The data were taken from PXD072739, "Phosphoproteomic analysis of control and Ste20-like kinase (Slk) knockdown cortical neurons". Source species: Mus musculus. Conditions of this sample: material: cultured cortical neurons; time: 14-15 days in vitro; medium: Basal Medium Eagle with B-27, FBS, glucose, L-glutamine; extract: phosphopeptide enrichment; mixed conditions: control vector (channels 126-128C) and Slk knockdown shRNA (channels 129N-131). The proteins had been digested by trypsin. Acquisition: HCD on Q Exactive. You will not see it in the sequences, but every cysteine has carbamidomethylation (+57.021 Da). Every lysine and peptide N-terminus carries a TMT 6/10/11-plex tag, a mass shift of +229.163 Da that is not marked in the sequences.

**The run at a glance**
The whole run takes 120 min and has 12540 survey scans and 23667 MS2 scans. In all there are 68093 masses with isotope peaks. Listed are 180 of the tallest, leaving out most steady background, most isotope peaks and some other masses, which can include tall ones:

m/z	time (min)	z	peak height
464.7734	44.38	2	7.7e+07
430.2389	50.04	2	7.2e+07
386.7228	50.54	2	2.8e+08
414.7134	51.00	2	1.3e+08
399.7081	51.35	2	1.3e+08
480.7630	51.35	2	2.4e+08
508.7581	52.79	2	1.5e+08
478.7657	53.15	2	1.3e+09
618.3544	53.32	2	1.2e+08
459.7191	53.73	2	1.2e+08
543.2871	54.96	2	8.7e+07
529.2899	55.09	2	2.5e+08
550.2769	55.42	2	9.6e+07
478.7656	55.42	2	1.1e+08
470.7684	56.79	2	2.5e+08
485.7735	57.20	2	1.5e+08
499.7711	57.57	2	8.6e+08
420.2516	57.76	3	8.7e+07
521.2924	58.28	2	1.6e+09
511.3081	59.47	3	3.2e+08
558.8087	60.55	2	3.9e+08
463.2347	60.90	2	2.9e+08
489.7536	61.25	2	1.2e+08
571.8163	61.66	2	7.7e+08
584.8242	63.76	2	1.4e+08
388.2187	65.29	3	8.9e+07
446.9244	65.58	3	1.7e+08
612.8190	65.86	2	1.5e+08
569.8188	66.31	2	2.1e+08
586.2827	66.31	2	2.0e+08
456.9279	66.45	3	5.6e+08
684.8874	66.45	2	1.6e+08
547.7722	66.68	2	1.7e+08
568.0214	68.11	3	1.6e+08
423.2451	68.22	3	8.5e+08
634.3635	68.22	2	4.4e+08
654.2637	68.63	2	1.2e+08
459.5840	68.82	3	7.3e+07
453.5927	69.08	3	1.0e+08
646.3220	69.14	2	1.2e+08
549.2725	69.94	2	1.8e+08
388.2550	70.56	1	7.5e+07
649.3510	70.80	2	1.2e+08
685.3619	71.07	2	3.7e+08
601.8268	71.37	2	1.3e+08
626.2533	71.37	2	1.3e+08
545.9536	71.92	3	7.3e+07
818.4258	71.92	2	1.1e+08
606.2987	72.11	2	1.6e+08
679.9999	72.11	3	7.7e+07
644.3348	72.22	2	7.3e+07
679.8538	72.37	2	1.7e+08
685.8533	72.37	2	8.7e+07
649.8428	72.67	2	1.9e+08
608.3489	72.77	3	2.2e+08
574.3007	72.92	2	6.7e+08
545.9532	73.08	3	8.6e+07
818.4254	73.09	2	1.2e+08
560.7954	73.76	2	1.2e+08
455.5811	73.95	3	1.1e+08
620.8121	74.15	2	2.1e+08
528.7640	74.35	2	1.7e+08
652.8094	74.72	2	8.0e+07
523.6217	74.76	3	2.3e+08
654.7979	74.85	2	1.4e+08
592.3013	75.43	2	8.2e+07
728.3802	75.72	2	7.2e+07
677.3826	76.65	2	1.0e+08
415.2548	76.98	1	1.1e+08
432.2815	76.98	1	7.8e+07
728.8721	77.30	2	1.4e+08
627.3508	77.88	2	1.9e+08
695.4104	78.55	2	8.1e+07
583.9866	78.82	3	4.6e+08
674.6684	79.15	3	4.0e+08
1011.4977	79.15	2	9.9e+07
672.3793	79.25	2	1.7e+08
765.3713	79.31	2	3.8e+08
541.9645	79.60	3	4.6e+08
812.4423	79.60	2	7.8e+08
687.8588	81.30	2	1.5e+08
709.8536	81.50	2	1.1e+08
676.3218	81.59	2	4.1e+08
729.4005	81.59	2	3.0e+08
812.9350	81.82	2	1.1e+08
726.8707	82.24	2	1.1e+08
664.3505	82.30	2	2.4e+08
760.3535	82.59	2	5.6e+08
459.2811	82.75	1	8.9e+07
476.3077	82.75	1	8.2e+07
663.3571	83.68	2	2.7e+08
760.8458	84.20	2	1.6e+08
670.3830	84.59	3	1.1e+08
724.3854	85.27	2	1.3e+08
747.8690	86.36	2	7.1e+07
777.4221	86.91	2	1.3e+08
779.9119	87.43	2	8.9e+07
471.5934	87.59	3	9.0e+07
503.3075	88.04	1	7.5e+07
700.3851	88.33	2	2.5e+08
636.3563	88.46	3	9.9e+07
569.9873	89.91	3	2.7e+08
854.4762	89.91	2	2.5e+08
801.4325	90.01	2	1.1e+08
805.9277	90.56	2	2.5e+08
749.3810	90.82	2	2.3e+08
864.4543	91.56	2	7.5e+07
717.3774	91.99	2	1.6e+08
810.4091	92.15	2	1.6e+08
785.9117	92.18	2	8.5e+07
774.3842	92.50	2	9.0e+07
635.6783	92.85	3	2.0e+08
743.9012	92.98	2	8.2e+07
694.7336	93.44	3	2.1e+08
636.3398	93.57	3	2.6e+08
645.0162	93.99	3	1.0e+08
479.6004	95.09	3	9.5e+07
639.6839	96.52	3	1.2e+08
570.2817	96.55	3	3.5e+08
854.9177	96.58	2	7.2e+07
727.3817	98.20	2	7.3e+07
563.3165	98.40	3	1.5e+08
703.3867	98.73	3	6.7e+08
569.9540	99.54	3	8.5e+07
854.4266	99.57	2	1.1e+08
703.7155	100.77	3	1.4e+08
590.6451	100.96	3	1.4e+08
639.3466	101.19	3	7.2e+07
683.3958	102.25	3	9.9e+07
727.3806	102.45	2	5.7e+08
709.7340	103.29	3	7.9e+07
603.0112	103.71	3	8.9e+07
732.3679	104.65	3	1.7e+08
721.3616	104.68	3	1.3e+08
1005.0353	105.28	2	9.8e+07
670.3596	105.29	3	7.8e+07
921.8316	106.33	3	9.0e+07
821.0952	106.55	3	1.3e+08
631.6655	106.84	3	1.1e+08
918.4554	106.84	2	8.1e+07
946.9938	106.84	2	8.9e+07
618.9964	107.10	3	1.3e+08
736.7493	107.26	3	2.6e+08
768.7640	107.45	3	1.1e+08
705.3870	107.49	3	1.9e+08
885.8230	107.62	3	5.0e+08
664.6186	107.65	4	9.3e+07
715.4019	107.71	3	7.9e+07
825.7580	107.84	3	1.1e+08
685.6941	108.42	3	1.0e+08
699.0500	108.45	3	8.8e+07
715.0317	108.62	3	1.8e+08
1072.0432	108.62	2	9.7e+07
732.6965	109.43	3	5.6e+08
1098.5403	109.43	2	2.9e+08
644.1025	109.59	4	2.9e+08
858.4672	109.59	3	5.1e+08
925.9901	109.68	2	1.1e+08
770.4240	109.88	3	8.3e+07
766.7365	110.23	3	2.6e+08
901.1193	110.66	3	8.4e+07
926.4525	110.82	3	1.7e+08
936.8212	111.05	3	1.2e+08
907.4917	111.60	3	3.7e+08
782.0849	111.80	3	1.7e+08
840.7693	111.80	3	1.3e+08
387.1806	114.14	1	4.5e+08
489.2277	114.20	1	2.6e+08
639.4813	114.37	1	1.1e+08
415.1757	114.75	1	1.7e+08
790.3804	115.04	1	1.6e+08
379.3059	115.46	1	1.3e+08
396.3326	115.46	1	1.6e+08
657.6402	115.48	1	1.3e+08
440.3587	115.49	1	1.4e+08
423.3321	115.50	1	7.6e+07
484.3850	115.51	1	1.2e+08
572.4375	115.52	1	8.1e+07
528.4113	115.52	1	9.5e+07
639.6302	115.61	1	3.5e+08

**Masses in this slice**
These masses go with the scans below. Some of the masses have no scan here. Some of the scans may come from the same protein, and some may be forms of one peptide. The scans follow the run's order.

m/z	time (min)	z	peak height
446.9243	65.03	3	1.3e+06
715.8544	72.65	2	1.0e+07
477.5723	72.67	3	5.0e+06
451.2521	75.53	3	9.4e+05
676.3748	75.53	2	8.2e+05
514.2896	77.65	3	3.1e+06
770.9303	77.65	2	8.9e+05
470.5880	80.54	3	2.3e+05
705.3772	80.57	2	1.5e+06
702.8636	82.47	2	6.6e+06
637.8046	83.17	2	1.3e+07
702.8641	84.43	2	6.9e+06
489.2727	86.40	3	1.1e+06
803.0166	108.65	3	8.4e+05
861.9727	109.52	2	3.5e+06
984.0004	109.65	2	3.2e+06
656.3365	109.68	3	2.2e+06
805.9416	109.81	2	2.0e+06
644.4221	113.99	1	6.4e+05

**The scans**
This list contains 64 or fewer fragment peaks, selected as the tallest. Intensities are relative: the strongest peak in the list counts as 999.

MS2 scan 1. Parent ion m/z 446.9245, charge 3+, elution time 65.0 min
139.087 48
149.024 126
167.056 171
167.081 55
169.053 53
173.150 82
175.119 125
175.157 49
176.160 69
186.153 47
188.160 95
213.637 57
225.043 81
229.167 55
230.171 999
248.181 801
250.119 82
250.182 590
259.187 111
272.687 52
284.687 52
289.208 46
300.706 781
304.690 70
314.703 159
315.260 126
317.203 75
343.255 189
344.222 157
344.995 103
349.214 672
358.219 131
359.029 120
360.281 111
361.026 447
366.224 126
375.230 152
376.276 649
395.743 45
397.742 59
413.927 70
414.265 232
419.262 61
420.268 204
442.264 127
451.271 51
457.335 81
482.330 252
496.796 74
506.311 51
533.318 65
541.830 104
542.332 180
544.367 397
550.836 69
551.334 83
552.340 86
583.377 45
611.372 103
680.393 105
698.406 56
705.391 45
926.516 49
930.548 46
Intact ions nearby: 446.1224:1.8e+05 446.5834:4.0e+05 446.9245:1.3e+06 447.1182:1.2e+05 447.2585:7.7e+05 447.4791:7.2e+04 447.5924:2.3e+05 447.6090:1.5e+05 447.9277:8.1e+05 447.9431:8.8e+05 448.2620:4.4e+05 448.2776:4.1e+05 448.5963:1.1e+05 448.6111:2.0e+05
Proposed sequence: IRES[Phospho]PAK
Assignment confidence: more likely than not
Peaks accounted for: {"tag ion": 230.17, "b2++": 250.18, "y3++": 272.69, "b3++": 314.70, "a1": 315.26, "b1": 343.26, "b4-H3PO4++": 349.21, "y1": 376.28, "b5-H3PO4++": 397.74, "parent-H3PO4+++": 414.27, "b2-NH3": 482.33, "y3": 544.37, "b3-NH3": 611.37}

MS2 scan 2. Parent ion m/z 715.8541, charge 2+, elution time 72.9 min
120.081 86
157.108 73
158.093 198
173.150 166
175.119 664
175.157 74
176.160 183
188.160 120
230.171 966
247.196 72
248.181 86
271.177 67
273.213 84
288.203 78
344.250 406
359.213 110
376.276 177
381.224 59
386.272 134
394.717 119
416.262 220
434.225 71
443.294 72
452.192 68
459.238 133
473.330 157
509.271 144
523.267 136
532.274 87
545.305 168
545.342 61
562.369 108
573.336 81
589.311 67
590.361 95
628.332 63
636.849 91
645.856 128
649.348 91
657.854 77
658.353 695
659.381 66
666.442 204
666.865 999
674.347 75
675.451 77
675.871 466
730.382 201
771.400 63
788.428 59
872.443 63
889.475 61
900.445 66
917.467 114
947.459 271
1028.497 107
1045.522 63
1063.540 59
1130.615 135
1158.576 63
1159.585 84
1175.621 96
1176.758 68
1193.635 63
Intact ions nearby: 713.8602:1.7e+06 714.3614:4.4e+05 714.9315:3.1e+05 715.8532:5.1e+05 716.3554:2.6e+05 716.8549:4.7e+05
Proposed sequence: RGFS[Phospho]EEQLR
Assignment confidence: almost certain
Peaks accounted for: {"imm F": 120.08, "y1-H2O": 157.11, "y1-NH3": 158.09, "y1": 175.12, "tag ion": 230.17, "y2-NH3": 271.18, "y2": 288.20, "b1": 386.27, "b5-H3PO4++": 394.72, "y3": 416.26, "b2": 443.29, "b6-H3PO4++": 459.24, "b7-H3PO4++": 523.27, "y4": 545.31, "a3": 562.37, "b3-NH3": 573.34, "b3": 590.36, "b4-H3PO4": 659.38, "parent-H3PO4++": 666.87, "y5": 674.35, "b5-H3PO4": 788.43, "b6-H3PO4": 917.47, "y8-H3PO4": 947.46, "b7-H3PO4": 1045.52}

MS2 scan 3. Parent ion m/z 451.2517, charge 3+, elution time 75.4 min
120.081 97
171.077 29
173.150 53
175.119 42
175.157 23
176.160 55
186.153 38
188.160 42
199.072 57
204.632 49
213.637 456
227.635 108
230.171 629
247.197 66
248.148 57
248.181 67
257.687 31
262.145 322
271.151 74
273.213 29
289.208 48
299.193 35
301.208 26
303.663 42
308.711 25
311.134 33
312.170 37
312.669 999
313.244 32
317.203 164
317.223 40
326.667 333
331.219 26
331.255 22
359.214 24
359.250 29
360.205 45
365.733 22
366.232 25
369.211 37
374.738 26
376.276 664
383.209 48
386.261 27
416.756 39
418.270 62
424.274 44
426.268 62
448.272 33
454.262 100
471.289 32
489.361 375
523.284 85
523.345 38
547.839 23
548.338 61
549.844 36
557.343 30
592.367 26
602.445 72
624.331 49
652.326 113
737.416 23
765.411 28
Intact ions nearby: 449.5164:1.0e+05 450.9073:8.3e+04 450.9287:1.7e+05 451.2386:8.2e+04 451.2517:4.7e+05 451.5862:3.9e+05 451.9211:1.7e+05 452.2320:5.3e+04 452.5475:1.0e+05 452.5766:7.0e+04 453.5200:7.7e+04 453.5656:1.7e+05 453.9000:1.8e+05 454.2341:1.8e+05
Proposed sequence: SHS[Phospho]ELLK
Assignment confidence: almost certain
Peaks accounted for: {"b2++": 227.64, "tag ion": 230.17, "b3-H3PO4++": 262.15, "a1": 289.21, "b3++": 311.13, "b1": 317.20, "b4-H3PO4++": 326.67, "y1-NH3": 359.25, "y1": 376.28, "b5-H3PO4++": 383.21, "a2": 426.27, "b2": 454.26, "y2": 489.36, "b3-H3PO4": 523.28, "y3": 602.45, "b4-H3PO4": 652.33, "b5-H3PO4": 765.41}

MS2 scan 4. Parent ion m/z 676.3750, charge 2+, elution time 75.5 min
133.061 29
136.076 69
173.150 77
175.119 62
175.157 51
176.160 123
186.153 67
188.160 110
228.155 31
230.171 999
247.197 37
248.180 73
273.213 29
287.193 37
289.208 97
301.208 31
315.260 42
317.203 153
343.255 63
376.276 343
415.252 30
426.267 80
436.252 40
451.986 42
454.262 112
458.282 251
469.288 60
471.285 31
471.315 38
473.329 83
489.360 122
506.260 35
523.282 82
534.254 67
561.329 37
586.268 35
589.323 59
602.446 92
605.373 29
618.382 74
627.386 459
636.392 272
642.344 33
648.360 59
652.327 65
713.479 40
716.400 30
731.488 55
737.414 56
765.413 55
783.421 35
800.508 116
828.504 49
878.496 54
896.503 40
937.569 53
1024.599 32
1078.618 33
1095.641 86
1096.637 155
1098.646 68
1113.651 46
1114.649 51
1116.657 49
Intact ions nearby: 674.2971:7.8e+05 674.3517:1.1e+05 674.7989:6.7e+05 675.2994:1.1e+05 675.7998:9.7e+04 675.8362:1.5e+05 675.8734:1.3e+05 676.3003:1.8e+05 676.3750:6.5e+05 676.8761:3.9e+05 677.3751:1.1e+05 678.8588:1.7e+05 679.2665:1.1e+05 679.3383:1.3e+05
The same neutral mass as scan 3, in a different charge state and at about the same time. The peaks in common include scan 3's b1, b2, y1, y2 and y3.
Proposed sequence: SHS[Phospho]ELLK
Assignment confidence: almost certain
Peaks accounted for: {"tag ion": 230.17, "a1": 289.21, "b1": 317.20, "y1": 376.28, "a2": 426.27, "b2-H2O": 436.25, "b2": 454.26, "y6-H3PO4++": 469.29, "y2": 489.36, "b3-H3PO4": 523.28, "y3": 602.45, "parent-H3PO4++": 627.39, "b4-H3PO4": 652.33, "y4-H2O": 713.48, "y4": 731.49, "b5-H3PO4": 765.41, "y5-H3PO4": 800.51, "b6-H3PO4": 878.50, "y6-H3PO4": 937.57}

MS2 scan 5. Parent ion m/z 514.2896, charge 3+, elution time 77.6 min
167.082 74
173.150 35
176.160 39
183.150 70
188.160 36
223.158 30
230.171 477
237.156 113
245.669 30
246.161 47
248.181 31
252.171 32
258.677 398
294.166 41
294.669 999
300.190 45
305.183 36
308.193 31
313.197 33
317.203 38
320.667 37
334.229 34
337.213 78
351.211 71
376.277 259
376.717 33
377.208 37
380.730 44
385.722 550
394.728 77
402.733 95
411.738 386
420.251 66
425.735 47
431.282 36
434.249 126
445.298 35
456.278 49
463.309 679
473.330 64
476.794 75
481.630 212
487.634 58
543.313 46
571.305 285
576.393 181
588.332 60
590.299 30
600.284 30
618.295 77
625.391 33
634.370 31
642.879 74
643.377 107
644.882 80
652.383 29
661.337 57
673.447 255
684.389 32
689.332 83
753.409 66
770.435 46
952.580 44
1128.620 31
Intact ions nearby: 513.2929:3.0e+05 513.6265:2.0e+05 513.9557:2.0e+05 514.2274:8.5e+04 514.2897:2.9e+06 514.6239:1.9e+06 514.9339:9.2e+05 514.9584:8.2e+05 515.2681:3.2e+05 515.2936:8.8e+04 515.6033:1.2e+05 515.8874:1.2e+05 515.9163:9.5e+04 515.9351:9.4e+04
Proposed sequence: SRDLS[Phospho]PISK
Assignment confidence: almost certain
Peaks accounted for: {"tag ion": 230.17, "b2++": 237.16, "b3++": 294.67, "b1": 317.20, "b4++": 351.21, "y1": 376.28, "b5-H3PO4++": 385.72, "b6-H3PO4++": 434.25, "y2-H2O": 445.30, "b2-NH3": 456.28, "y2": 463.31, "parent-H3PO4+++": 481.63, "b3-NH3": 571.31, "y3": 576.39, "b3": 588.33, "y4": 673.45, "b4-NH3": 684.39, "b5-H3PO4": 770.44}

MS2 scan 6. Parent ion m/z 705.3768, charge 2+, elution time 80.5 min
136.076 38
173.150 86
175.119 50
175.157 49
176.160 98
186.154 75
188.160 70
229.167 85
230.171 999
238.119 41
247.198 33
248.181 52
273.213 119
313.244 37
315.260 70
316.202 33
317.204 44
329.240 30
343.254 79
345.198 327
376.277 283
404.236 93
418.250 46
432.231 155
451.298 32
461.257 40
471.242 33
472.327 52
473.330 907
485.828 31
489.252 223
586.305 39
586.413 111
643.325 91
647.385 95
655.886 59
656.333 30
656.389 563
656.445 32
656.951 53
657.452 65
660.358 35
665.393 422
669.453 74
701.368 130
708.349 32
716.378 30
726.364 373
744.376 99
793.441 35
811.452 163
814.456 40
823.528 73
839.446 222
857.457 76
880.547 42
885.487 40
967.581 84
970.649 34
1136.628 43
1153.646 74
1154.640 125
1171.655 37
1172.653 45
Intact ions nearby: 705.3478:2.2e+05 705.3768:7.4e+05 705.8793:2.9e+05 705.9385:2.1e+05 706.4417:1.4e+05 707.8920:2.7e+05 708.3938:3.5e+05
Proposed sequence: DSGPGT[Phospho]LPK
Assignment confidence: almost certain
Peaks accounted for: {"tag ion": 230.17, "a1": 317.20, "b1": 345.20, "y1": 376.28, "a2": 404.24, "b2": 432.23, "y6++": 461.26, "b3-H2O": 471.24, "y2": 473.33, "b3": 489.25, "b4": 586.31, "y3": 586.41, "b5": 643.33, "parent-H3PO4++": 656.39, "y4-H3PO4": 669.45, "b6-H3PO4": 726.36, "y6-H3PO4": 823.53, "b7-H3PO4": 839.45, "y7-H3PO4": 880.55, "y8-H3PO4": 967.58}

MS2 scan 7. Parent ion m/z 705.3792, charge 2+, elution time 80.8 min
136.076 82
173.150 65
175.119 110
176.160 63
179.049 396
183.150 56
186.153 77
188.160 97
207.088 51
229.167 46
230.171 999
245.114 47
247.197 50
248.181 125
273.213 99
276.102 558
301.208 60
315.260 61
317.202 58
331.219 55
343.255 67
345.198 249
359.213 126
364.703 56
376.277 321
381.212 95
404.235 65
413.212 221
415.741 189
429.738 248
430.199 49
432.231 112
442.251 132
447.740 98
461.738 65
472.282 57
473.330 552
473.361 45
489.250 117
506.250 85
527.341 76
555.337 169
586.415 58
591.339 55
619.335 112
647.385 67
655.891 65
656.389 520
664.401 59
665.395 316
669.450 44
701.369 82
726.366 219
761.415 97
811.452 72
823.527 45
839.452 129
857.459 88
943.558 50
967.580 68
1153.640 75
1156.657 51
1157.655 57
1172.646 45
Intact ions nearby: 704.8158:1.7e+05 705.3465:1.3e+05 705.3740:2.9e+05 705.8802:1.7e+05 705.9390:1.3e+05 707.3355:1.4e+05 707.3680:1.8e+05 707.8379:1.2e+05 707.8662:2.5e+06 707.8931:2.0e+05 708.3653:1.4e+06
The same precursor as scan 6 and at about the same time. The peaks in common include scan 6's b1, b2, b3, y1, y2 and y3.
Proposed sequence: DSGPGT[Phospho]LPK
Assignment confidence: almost certain
Peaks accounted for: {"tag ion": 230.17, "a1": 317.20, "b1": 345.20, "y1": 376.28, "a2": 404.24, "b2": 432.23, "y2": 473.33, "b3": 489.25, "y3": 586.42, "parent-H3PO4++": 656.39, "y4-H3PO4": 669.45, "b6-H3PO4": 726.37, "y6-H3PO4": 823.53, "b7-H3PO4": 839.45, "y8-H3PO4": 967.58}

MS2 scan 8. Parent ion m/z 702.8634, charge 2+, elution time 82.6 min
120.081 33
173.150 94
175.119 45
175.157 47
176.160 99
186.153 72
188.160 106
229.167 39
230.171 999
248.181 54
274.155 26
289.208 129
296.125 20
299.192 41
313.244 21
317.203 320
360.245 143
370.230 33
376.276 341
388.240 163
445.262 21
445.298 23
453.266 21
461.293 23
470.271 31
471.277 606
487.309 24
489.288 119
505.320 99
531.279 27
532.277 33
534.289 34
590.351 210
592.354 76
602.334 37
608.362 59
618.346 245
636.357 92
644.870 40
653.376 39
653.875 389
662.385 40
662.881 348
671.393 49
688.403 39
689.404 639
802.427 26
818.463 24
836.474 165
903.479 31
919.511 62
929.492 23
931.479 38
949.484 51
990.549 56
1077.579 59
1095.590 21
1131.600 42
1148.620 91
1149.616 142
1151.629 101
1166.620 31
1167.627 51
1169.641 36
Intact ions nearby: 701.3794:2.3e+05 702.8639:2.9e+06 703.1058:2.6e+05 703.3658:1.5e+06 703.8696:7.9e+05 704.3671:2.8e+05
Proposed sequence: SAT[Phospho]FPSEK
Assignment confidence: almost certain
Peaks accounted for: {"imm F": 120.08, "tag ion": 230.17, "a1": 289.21, "b1": 317.20, "a2": 360.25, "b2-H2O": 370.23, "y1": 376.28, "b2": 388.24, "b3-H3PO4": 471.28, "y2-H2O": 487.31, "y2": 505.32, "y3": 592.35, "b4-H3PO4": 618.35, "parent-H3PO4++": 653.88, "y4-H2O": 671.39, "y4": 689.40, "b6-H3PO4": 802.43, "y5-H2O": 818.46, "y5": 836.47, "y6-H3PO4": 919.51, "b7-H3PO4": 931.48, "y7-H3PO4": 990.55}

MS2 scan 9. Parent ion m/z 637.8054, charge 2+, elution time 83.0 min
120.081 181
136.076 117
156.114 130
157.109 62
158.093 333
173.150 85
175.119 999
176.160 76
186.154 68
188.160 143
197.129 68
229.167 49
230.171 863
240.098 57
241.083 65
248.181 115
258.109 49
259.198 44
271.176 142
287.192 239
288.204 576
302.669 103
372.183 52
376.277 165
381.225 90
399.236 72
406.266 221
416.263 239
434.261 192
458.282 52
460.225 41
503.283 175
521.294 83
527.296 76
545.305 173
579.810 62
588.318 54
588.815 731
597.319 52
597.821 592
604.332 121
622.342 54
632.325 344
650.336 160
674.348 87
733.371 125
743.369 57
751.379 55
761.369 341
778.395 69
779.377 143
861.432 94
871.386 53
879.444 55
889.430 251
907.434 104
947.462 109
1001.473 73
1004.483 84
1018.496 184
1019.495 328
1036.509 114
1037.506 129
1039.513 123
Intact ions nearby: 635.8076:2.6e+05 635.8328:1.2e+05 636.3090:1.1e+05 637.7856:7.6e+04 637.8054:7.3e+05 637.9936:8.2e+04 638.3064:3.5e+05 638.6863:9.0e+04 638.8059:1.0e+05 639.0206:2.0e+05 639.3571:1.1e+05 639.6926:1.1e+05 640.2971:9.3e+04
Relative to scan 2, this peptide measures about 156.10 Da lighter. The peaks in common include that scan's y1, y2, y3, y4 and y5. Shifted by that mass: scan 2's b2 to 287.19 (b1 here), b3 to 434.26 (b2 here).
Proposed sequence: GFS[Phospho]EEQLR
Assignment confidence: almost certain
Peaks accounted for: {"imm F": 120.08, "y1-H2O": 157.11, "y1-NH3": 158.09, "y1": 175.12, "tag ion": 230.17, "int. EQ-H2O": 240.10, "int. EQ": 258.11, "a1": 259.20, "y2-NH3": 271.18, "b1": 287.19, "y2": 288.20, "y3-NH3": 399.24, "a2": 406.27, "y3": 416.26, "b2": 434.26, "b3-H3PO4": 503.28, "y4-H2O": 527.30, "y4": 545.31, "parent-H3PO4++": 588.82, "b4-H3PO4": 632.33, "y5": 674.35, "y6-H3PO4": 743.37, "b5-H3PO4": 761.37, "b6-H3PO4": 889.43}

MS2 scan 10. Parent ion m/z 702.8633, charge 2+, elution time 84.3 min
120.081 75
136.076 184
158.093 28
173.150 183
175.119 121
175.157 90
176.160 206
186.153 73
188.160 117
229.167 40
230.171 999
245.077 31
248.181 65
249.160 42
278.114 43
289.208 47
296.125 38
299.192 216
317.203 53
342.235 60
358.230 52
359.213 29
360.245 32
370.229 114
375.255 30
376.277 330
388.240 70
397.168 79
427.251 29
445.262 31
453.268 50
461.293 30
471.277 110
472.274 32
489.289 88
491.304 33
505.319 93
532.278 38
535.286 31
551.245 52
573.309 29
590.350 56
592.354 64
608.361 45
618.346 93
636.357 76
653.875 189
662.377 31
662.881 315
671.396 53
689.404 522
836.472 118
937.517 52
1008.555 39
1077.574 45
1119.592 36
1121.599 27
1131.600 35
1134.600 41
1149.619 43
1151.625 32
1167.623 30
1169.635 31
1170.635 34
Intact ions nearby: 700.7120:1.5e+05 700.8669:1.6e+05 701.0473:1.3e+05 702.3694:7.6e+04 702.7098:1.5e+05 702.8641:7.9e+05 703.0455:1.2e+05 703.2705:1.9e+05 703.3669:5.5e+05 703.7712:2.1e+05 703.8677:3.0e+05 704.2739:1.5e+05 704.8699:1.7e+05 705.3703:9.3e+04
Same precursor as scan 8, but 2 min later. A modification may sit on another residue here, which would move the fragments between the two sites. Recurring here: that scan's y1, y2, y3, y4 and y5.
Proposed sequence: S[Phospho]ATFPSEK
Assignment confidence: almost certain
Peaks accounted for: {"imm F": 120.08, "tag ion": 230.17, "b2-H3PO4": 370.23, "y1": 376.28, "b1": 397.17, "b3-H3PO4": 471.28, "y2": 505.32, "b3-H2O": 551.25, "y3": 592.35, "b4-H3PO4": 618.35, "parent-H3PO4++": 653.88, "y4-H2O": 671.40, "y4": 689.40, "y5": 836.47, "y6": 937.52, "y7": 1008.56}

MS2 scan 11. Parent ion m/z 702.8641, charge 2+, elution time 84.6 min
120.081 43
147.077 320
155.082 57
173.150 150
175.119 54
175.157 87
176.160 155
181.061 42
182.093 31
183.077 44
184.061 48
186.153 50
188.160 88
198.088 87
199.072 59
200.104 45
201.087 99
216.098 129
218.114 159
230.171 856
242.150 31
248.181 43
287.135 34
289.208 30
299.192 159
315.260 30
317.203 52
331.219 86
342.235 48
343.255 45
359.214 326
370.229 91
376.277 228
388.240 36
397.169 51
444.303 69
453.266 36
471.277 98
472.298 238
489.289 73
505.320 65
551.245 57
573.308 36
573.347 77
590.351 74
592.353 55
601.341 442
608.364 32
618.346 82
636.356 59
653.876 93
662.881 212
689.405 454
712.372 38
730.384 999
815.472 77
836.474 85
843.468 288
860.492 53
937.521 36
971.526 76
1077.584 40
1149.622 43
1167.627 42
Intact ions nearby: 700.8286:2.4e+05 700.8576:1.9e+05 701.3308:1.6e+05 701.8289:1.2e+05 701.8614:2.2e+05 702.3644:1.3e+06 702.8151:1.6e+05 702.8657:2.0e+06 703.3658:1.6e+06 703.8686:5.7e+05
Same precursor as scan 8, but 2 min later. A modification may sit on another residue here, which would move the fragments between the two sites. Shared peaks include that scan's y1, y2, y3, y4 and y5.
Proposed sequence: S[Phospho]ATFPSEK
Assignment confidence: almost certain
Peaks accounted for: {"imm F": 120.08, "tag ion": 230.17, "b2-H3PO4": 370.23, "y1": 376.28, "b1": 397.17, "b3-H3PO4": 471.28, "y2": 505.32, "b3-H2O": 551.25, "y3": 592.35, "b4-H3PO4": 618.35, "parent-H3PO4++": 653.88, "y4": 689.41, "y5": 836.47, "y6": 937.52}

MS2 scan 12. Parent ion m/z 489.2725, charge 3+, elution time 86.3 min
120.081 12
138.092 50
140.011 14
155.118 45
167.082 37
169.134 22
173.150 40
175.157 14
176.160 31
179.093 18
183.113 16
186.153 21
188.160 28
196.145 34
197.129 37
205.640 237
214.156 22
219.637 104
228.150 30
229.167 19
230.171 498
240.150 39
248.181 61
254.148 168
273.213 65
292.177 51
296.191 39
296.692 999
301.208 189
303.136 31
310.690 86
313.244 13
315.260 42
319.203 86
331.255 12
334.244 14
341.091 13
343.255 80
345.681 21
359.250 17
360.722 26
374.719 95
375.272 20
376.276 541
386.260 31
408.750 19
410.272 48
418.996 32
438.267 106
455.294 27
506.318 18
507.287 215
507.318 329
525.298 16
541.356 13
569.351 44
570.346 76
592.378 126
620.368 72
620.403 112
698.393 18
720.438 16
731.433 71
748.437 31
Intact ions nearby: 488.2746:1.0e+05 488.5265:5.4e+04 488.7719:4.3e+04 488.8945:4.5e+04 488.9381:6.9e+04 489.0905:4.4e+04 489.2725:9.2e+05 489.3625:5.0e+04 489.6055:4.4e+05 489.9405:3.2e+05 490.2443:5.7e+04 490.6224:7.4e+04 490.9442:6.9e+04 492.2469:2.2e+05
Proposed sequence: AHS[Phospho]IQIMK
Assignment confidence: highly likely
Peaks accounted for: {"b2++": 219.64, "tag ion": 230.17, "b3-H3PO4++": 254.15, "a1": 273.21, "b1": 301.21, "b3++": 303.14, "b4-H3PO4++": 310.69, "y1-NH3": 359.25, "b5-H3PO4++": 374.72, "y1": 376.28, "a2": 410.27, "b2": 438.27, "b3-H3PO4": 507.29, "y2": 507.32, "b4-H3PO4": 620.37, "y3": 620.40, "y4-NH3": 731.43, "b5-H3PO4": 748.44}

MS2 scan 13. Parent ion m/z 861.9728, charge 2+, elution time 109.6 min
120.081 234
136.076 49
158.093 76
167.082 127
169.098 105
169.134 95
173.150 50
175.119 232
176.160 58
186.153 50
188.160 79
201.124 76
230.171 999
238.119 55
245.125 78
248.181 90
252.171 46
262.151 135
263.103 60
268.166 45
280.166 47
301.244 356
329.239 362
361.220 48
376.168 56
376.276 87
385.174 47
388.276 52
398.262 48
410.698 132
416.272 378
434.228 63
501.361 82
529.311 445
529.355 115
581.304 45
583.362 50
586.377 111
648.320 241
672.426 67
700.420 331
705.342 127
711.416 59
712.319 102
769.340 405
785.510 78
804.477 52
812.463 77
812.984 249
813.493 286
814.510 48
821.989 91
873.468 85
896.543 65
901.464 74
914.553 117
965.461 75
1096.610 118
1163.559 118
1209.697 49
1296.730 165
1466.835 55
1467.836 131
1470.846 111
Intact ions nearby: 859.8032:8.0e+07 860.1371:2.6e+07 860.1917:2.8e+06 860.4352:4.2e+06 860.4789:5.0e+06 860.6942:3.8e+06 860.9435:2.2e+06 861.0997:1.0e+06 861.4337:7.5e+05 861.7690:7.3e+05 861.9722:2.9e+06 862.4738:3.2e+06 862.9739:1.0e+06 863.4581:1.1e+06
Proposed sequence: VSIGNITLS[Phospho]PAVSR
Assignment confidence: almost certain
Peaks accounted for: {"y1-NH3": 158.09, "int. PA": 169.10, "y1": 175.12, "int. SI": 201.12, "tag ion": 230.17, "y2-NH3": 245.13, "y2": 262.15, "int. PAV": 268.17, "a1": 301.24, "b1": 329.24, "y3": 361.22, "a2": 388.28, "b2-H2O": 398.26, "b2": 416.27, "a3": 501.36, "y5": 529.31, "b3": 529.36, "b4": 586.38, "a5": 672.43, "b5": 700.42, "y7-H3PO4": 711.42, "y8-H3PO4": 812.46, "parent-H3PO4++": 812.98, "parent-H3PO4++ M+1": 813.49, "b7-H2O": 896.54, "b7": 914.55, "y11-H3PO4": 1096.61, "y12-H3PO4": 1209.70, "y13-H3PO4": 1296.73}

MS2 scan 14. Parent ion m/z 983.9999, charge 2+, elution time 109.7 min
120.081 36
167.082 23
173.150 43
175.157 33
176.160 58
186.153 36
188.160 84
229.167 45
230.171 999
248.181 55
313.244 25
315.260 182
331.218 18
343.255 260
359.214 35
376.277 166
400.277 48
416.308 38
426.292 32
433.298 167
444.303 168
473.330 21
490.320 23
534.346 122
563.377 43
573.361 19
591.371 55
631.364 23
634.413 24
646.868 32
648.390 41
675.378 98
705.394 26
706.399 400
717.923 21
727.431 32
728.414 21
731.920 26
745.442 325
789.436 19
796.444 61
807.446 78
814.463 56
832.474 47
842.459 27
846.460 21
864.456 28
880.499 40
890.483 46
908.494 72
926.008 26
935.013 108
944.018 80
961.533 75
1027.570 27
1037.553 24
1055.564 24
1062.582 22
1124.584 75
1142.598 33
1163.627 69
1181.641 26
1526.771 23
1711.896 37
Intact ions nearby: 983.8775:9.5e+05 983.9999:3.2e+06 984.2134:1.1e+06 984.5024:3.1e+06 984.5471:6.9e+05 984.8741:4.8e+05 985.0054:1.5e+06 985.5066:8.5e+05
Proposed sequence: LTFDTTFS[Phospho]PNTGK
Assignment confidence: almost certain
Peaks accounted for: {"imm F": 120.08, "tag ion": 230.17, "a1": 315.26, "b1": 343.26, "y1": 376.28, "a2": 416.31, "b2-H2O": 426.29, "y2": 433.30, "b2": 444.30, "y3": 534.35, "a3": 563.38, "b3-H2O": 573.36, "b3": 591.37, "y4-NH3": 631.36, "y4": 648.39, "b4": 706.40, "y5-H2O": 727.43, "y5-NH3": 728.41, "y5": 745.44, "b5-H2O": 789.44, "b5": 807.45, "y6-H3PO4": 814.46, "a6": 880.50, "b6-H2O": 890.48, "b6": 908.49, "parent-H3PO4++": 935.01, "y7-H3PO4": 961.53, "a7": 1027.57, "b7-H2O": 1037.55, "b7": 1055.56, "y8-H3PO4": 1062.58, "b8-H3PO4": 1124.58, "y9-H3PO4": 1163.63, "y12-H3PO4": 1526.77}

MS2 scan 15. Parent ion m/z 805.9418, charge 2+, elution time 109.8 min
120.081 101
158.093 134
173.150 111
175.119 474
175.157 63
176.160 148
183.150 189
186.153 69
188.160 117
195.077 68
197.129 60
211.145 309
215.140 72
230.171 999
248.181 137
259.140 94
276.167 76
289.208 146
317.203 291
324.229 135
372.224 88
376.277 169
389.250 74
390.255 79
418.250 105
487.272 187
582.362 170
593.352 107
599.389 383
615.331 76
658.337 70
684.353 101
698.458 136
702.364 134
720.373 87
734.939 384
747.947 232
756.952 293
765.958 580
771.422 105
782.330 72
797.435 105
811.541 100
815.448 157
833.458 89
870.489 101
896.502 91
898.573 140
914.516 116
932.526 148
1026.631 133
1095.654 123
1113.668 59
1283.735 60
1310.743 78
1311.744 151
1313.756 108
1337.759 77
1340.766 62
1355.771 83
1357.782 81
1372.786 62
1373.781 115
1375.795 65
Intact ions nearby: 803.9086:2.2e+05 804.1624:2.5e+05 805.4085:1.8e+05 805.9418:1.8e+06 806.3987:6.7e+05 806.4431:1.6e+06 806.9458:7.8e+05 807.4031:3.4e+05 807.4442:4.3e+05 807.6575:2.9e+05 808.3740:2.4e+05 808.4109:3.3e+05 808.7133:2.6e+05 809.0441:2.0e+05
Proposed sequence: STS[Phospho]QSIVPLLTR
Assignment confidence: almost certain
Peaks accounted for: {"y1-NH3": 158.09, "y1": 175.12, "tag ion": 230.17, "y2-NH3": 259.14, "y2": 276.17, "a1": 289.21, "b1": 317.20, "int. PLL": 324.23, "y3-NH3": 372.22, "y3": 389.25, "a2": 390.26, "b2": 418.25, "b3-H3PO4": 487.27, "y5-NH3": 582.36, "y5": 599.39, "b4-H3PO4": 615.33, "y6": 698.46, "b5-H3PO4": 702.36, "parent-H3PO4++": 756.95, "b5-H2O": 782.33, "y7": 811.54, "b6-H3PO4": 815.45, "y8": 898.57, "b7-H3PO4": 914.52, "y9": 1026.63, "y10-H3PO4": 1095.65}

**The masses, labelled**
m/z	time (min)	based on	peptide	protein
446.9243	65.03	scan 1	IRES[Phospho]PAK (uncertain)	Usp43, if the peptide is right
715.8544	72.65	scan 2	RGFS[Phospho]EEQLR	Tagln3
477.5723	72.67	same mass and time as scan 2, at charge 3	RGFS[Phospho]EEQLR	Tagln3
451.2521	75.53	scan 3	SHS[Phospho]ELLK	Cacng3
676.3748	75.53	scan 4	SHS[Phospho]ELLK	Cacng3
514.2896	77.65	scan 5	SRDLS[Phospho]PISK	Cacng3
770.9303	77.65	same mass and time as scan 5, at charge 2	SRDLS[Phospho]PISK	Cacng3
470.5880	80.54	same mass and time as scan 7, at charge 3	DSGPGT[Phospho]LPK	Usp43
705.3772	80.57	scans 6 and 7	DSGPGT[Phospho]LPK	Usp43
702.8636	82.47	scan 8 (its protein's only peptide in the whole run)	SAT[Phospho]FPSEK	Ralgps1 (rests on one peptide)
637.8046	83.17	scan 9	GFS[Phospho]EEQLR	Tagln3
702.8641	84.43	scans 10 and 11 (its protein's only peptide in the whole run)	S[Phospho]ATFPSEK	Ralgps1 (rests on one peptide)
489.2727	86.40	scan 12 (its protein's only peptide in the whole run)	AHS[Phospho]IQIMK	Rpl18a (rests on one peptide)
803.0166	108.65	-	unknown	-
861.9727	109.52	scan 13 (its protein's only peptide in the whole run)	VSIGNITLS[Phospho]PAVSR	Fcho2 (rests on one peptide)
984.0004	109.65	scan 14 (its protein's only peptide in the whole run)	LTFDTTFS[Phospho]PNTGK	Vdac2 (rests on one peptide)
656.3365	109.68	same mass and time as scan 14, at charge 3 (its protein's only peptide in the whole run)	LTFDTTFS[Phospho]PNTGK	Vdac2 (rests on one peptide)
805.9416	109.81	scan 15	STS[Phospho]QSIVPLLTR	Usp43
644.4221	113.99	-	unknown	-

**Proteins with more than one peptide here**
- Scans 2 and 9: 2 peptides of Transgelin-3 (Tagln3, Q9R1Q8). These scans cover residues 160-168 of its 199 residues.
- Scans 3, 4 and 5: 2 peptides of Voltage-dependent calcium channel gamma-3 subunit (Cacng3, Q9JJV5). These scans cover residues 211-217 and 244-252 of its 315 residues.
- Scans 6, 7 and 15: 2 peptides of Ubiquitin carboxyl-terminal hydrolase 43 (Usp43, Q8BUM9). These scans cover residues 844-855 and 981-989 of its 1132 residues. Scan 1 may belong here too.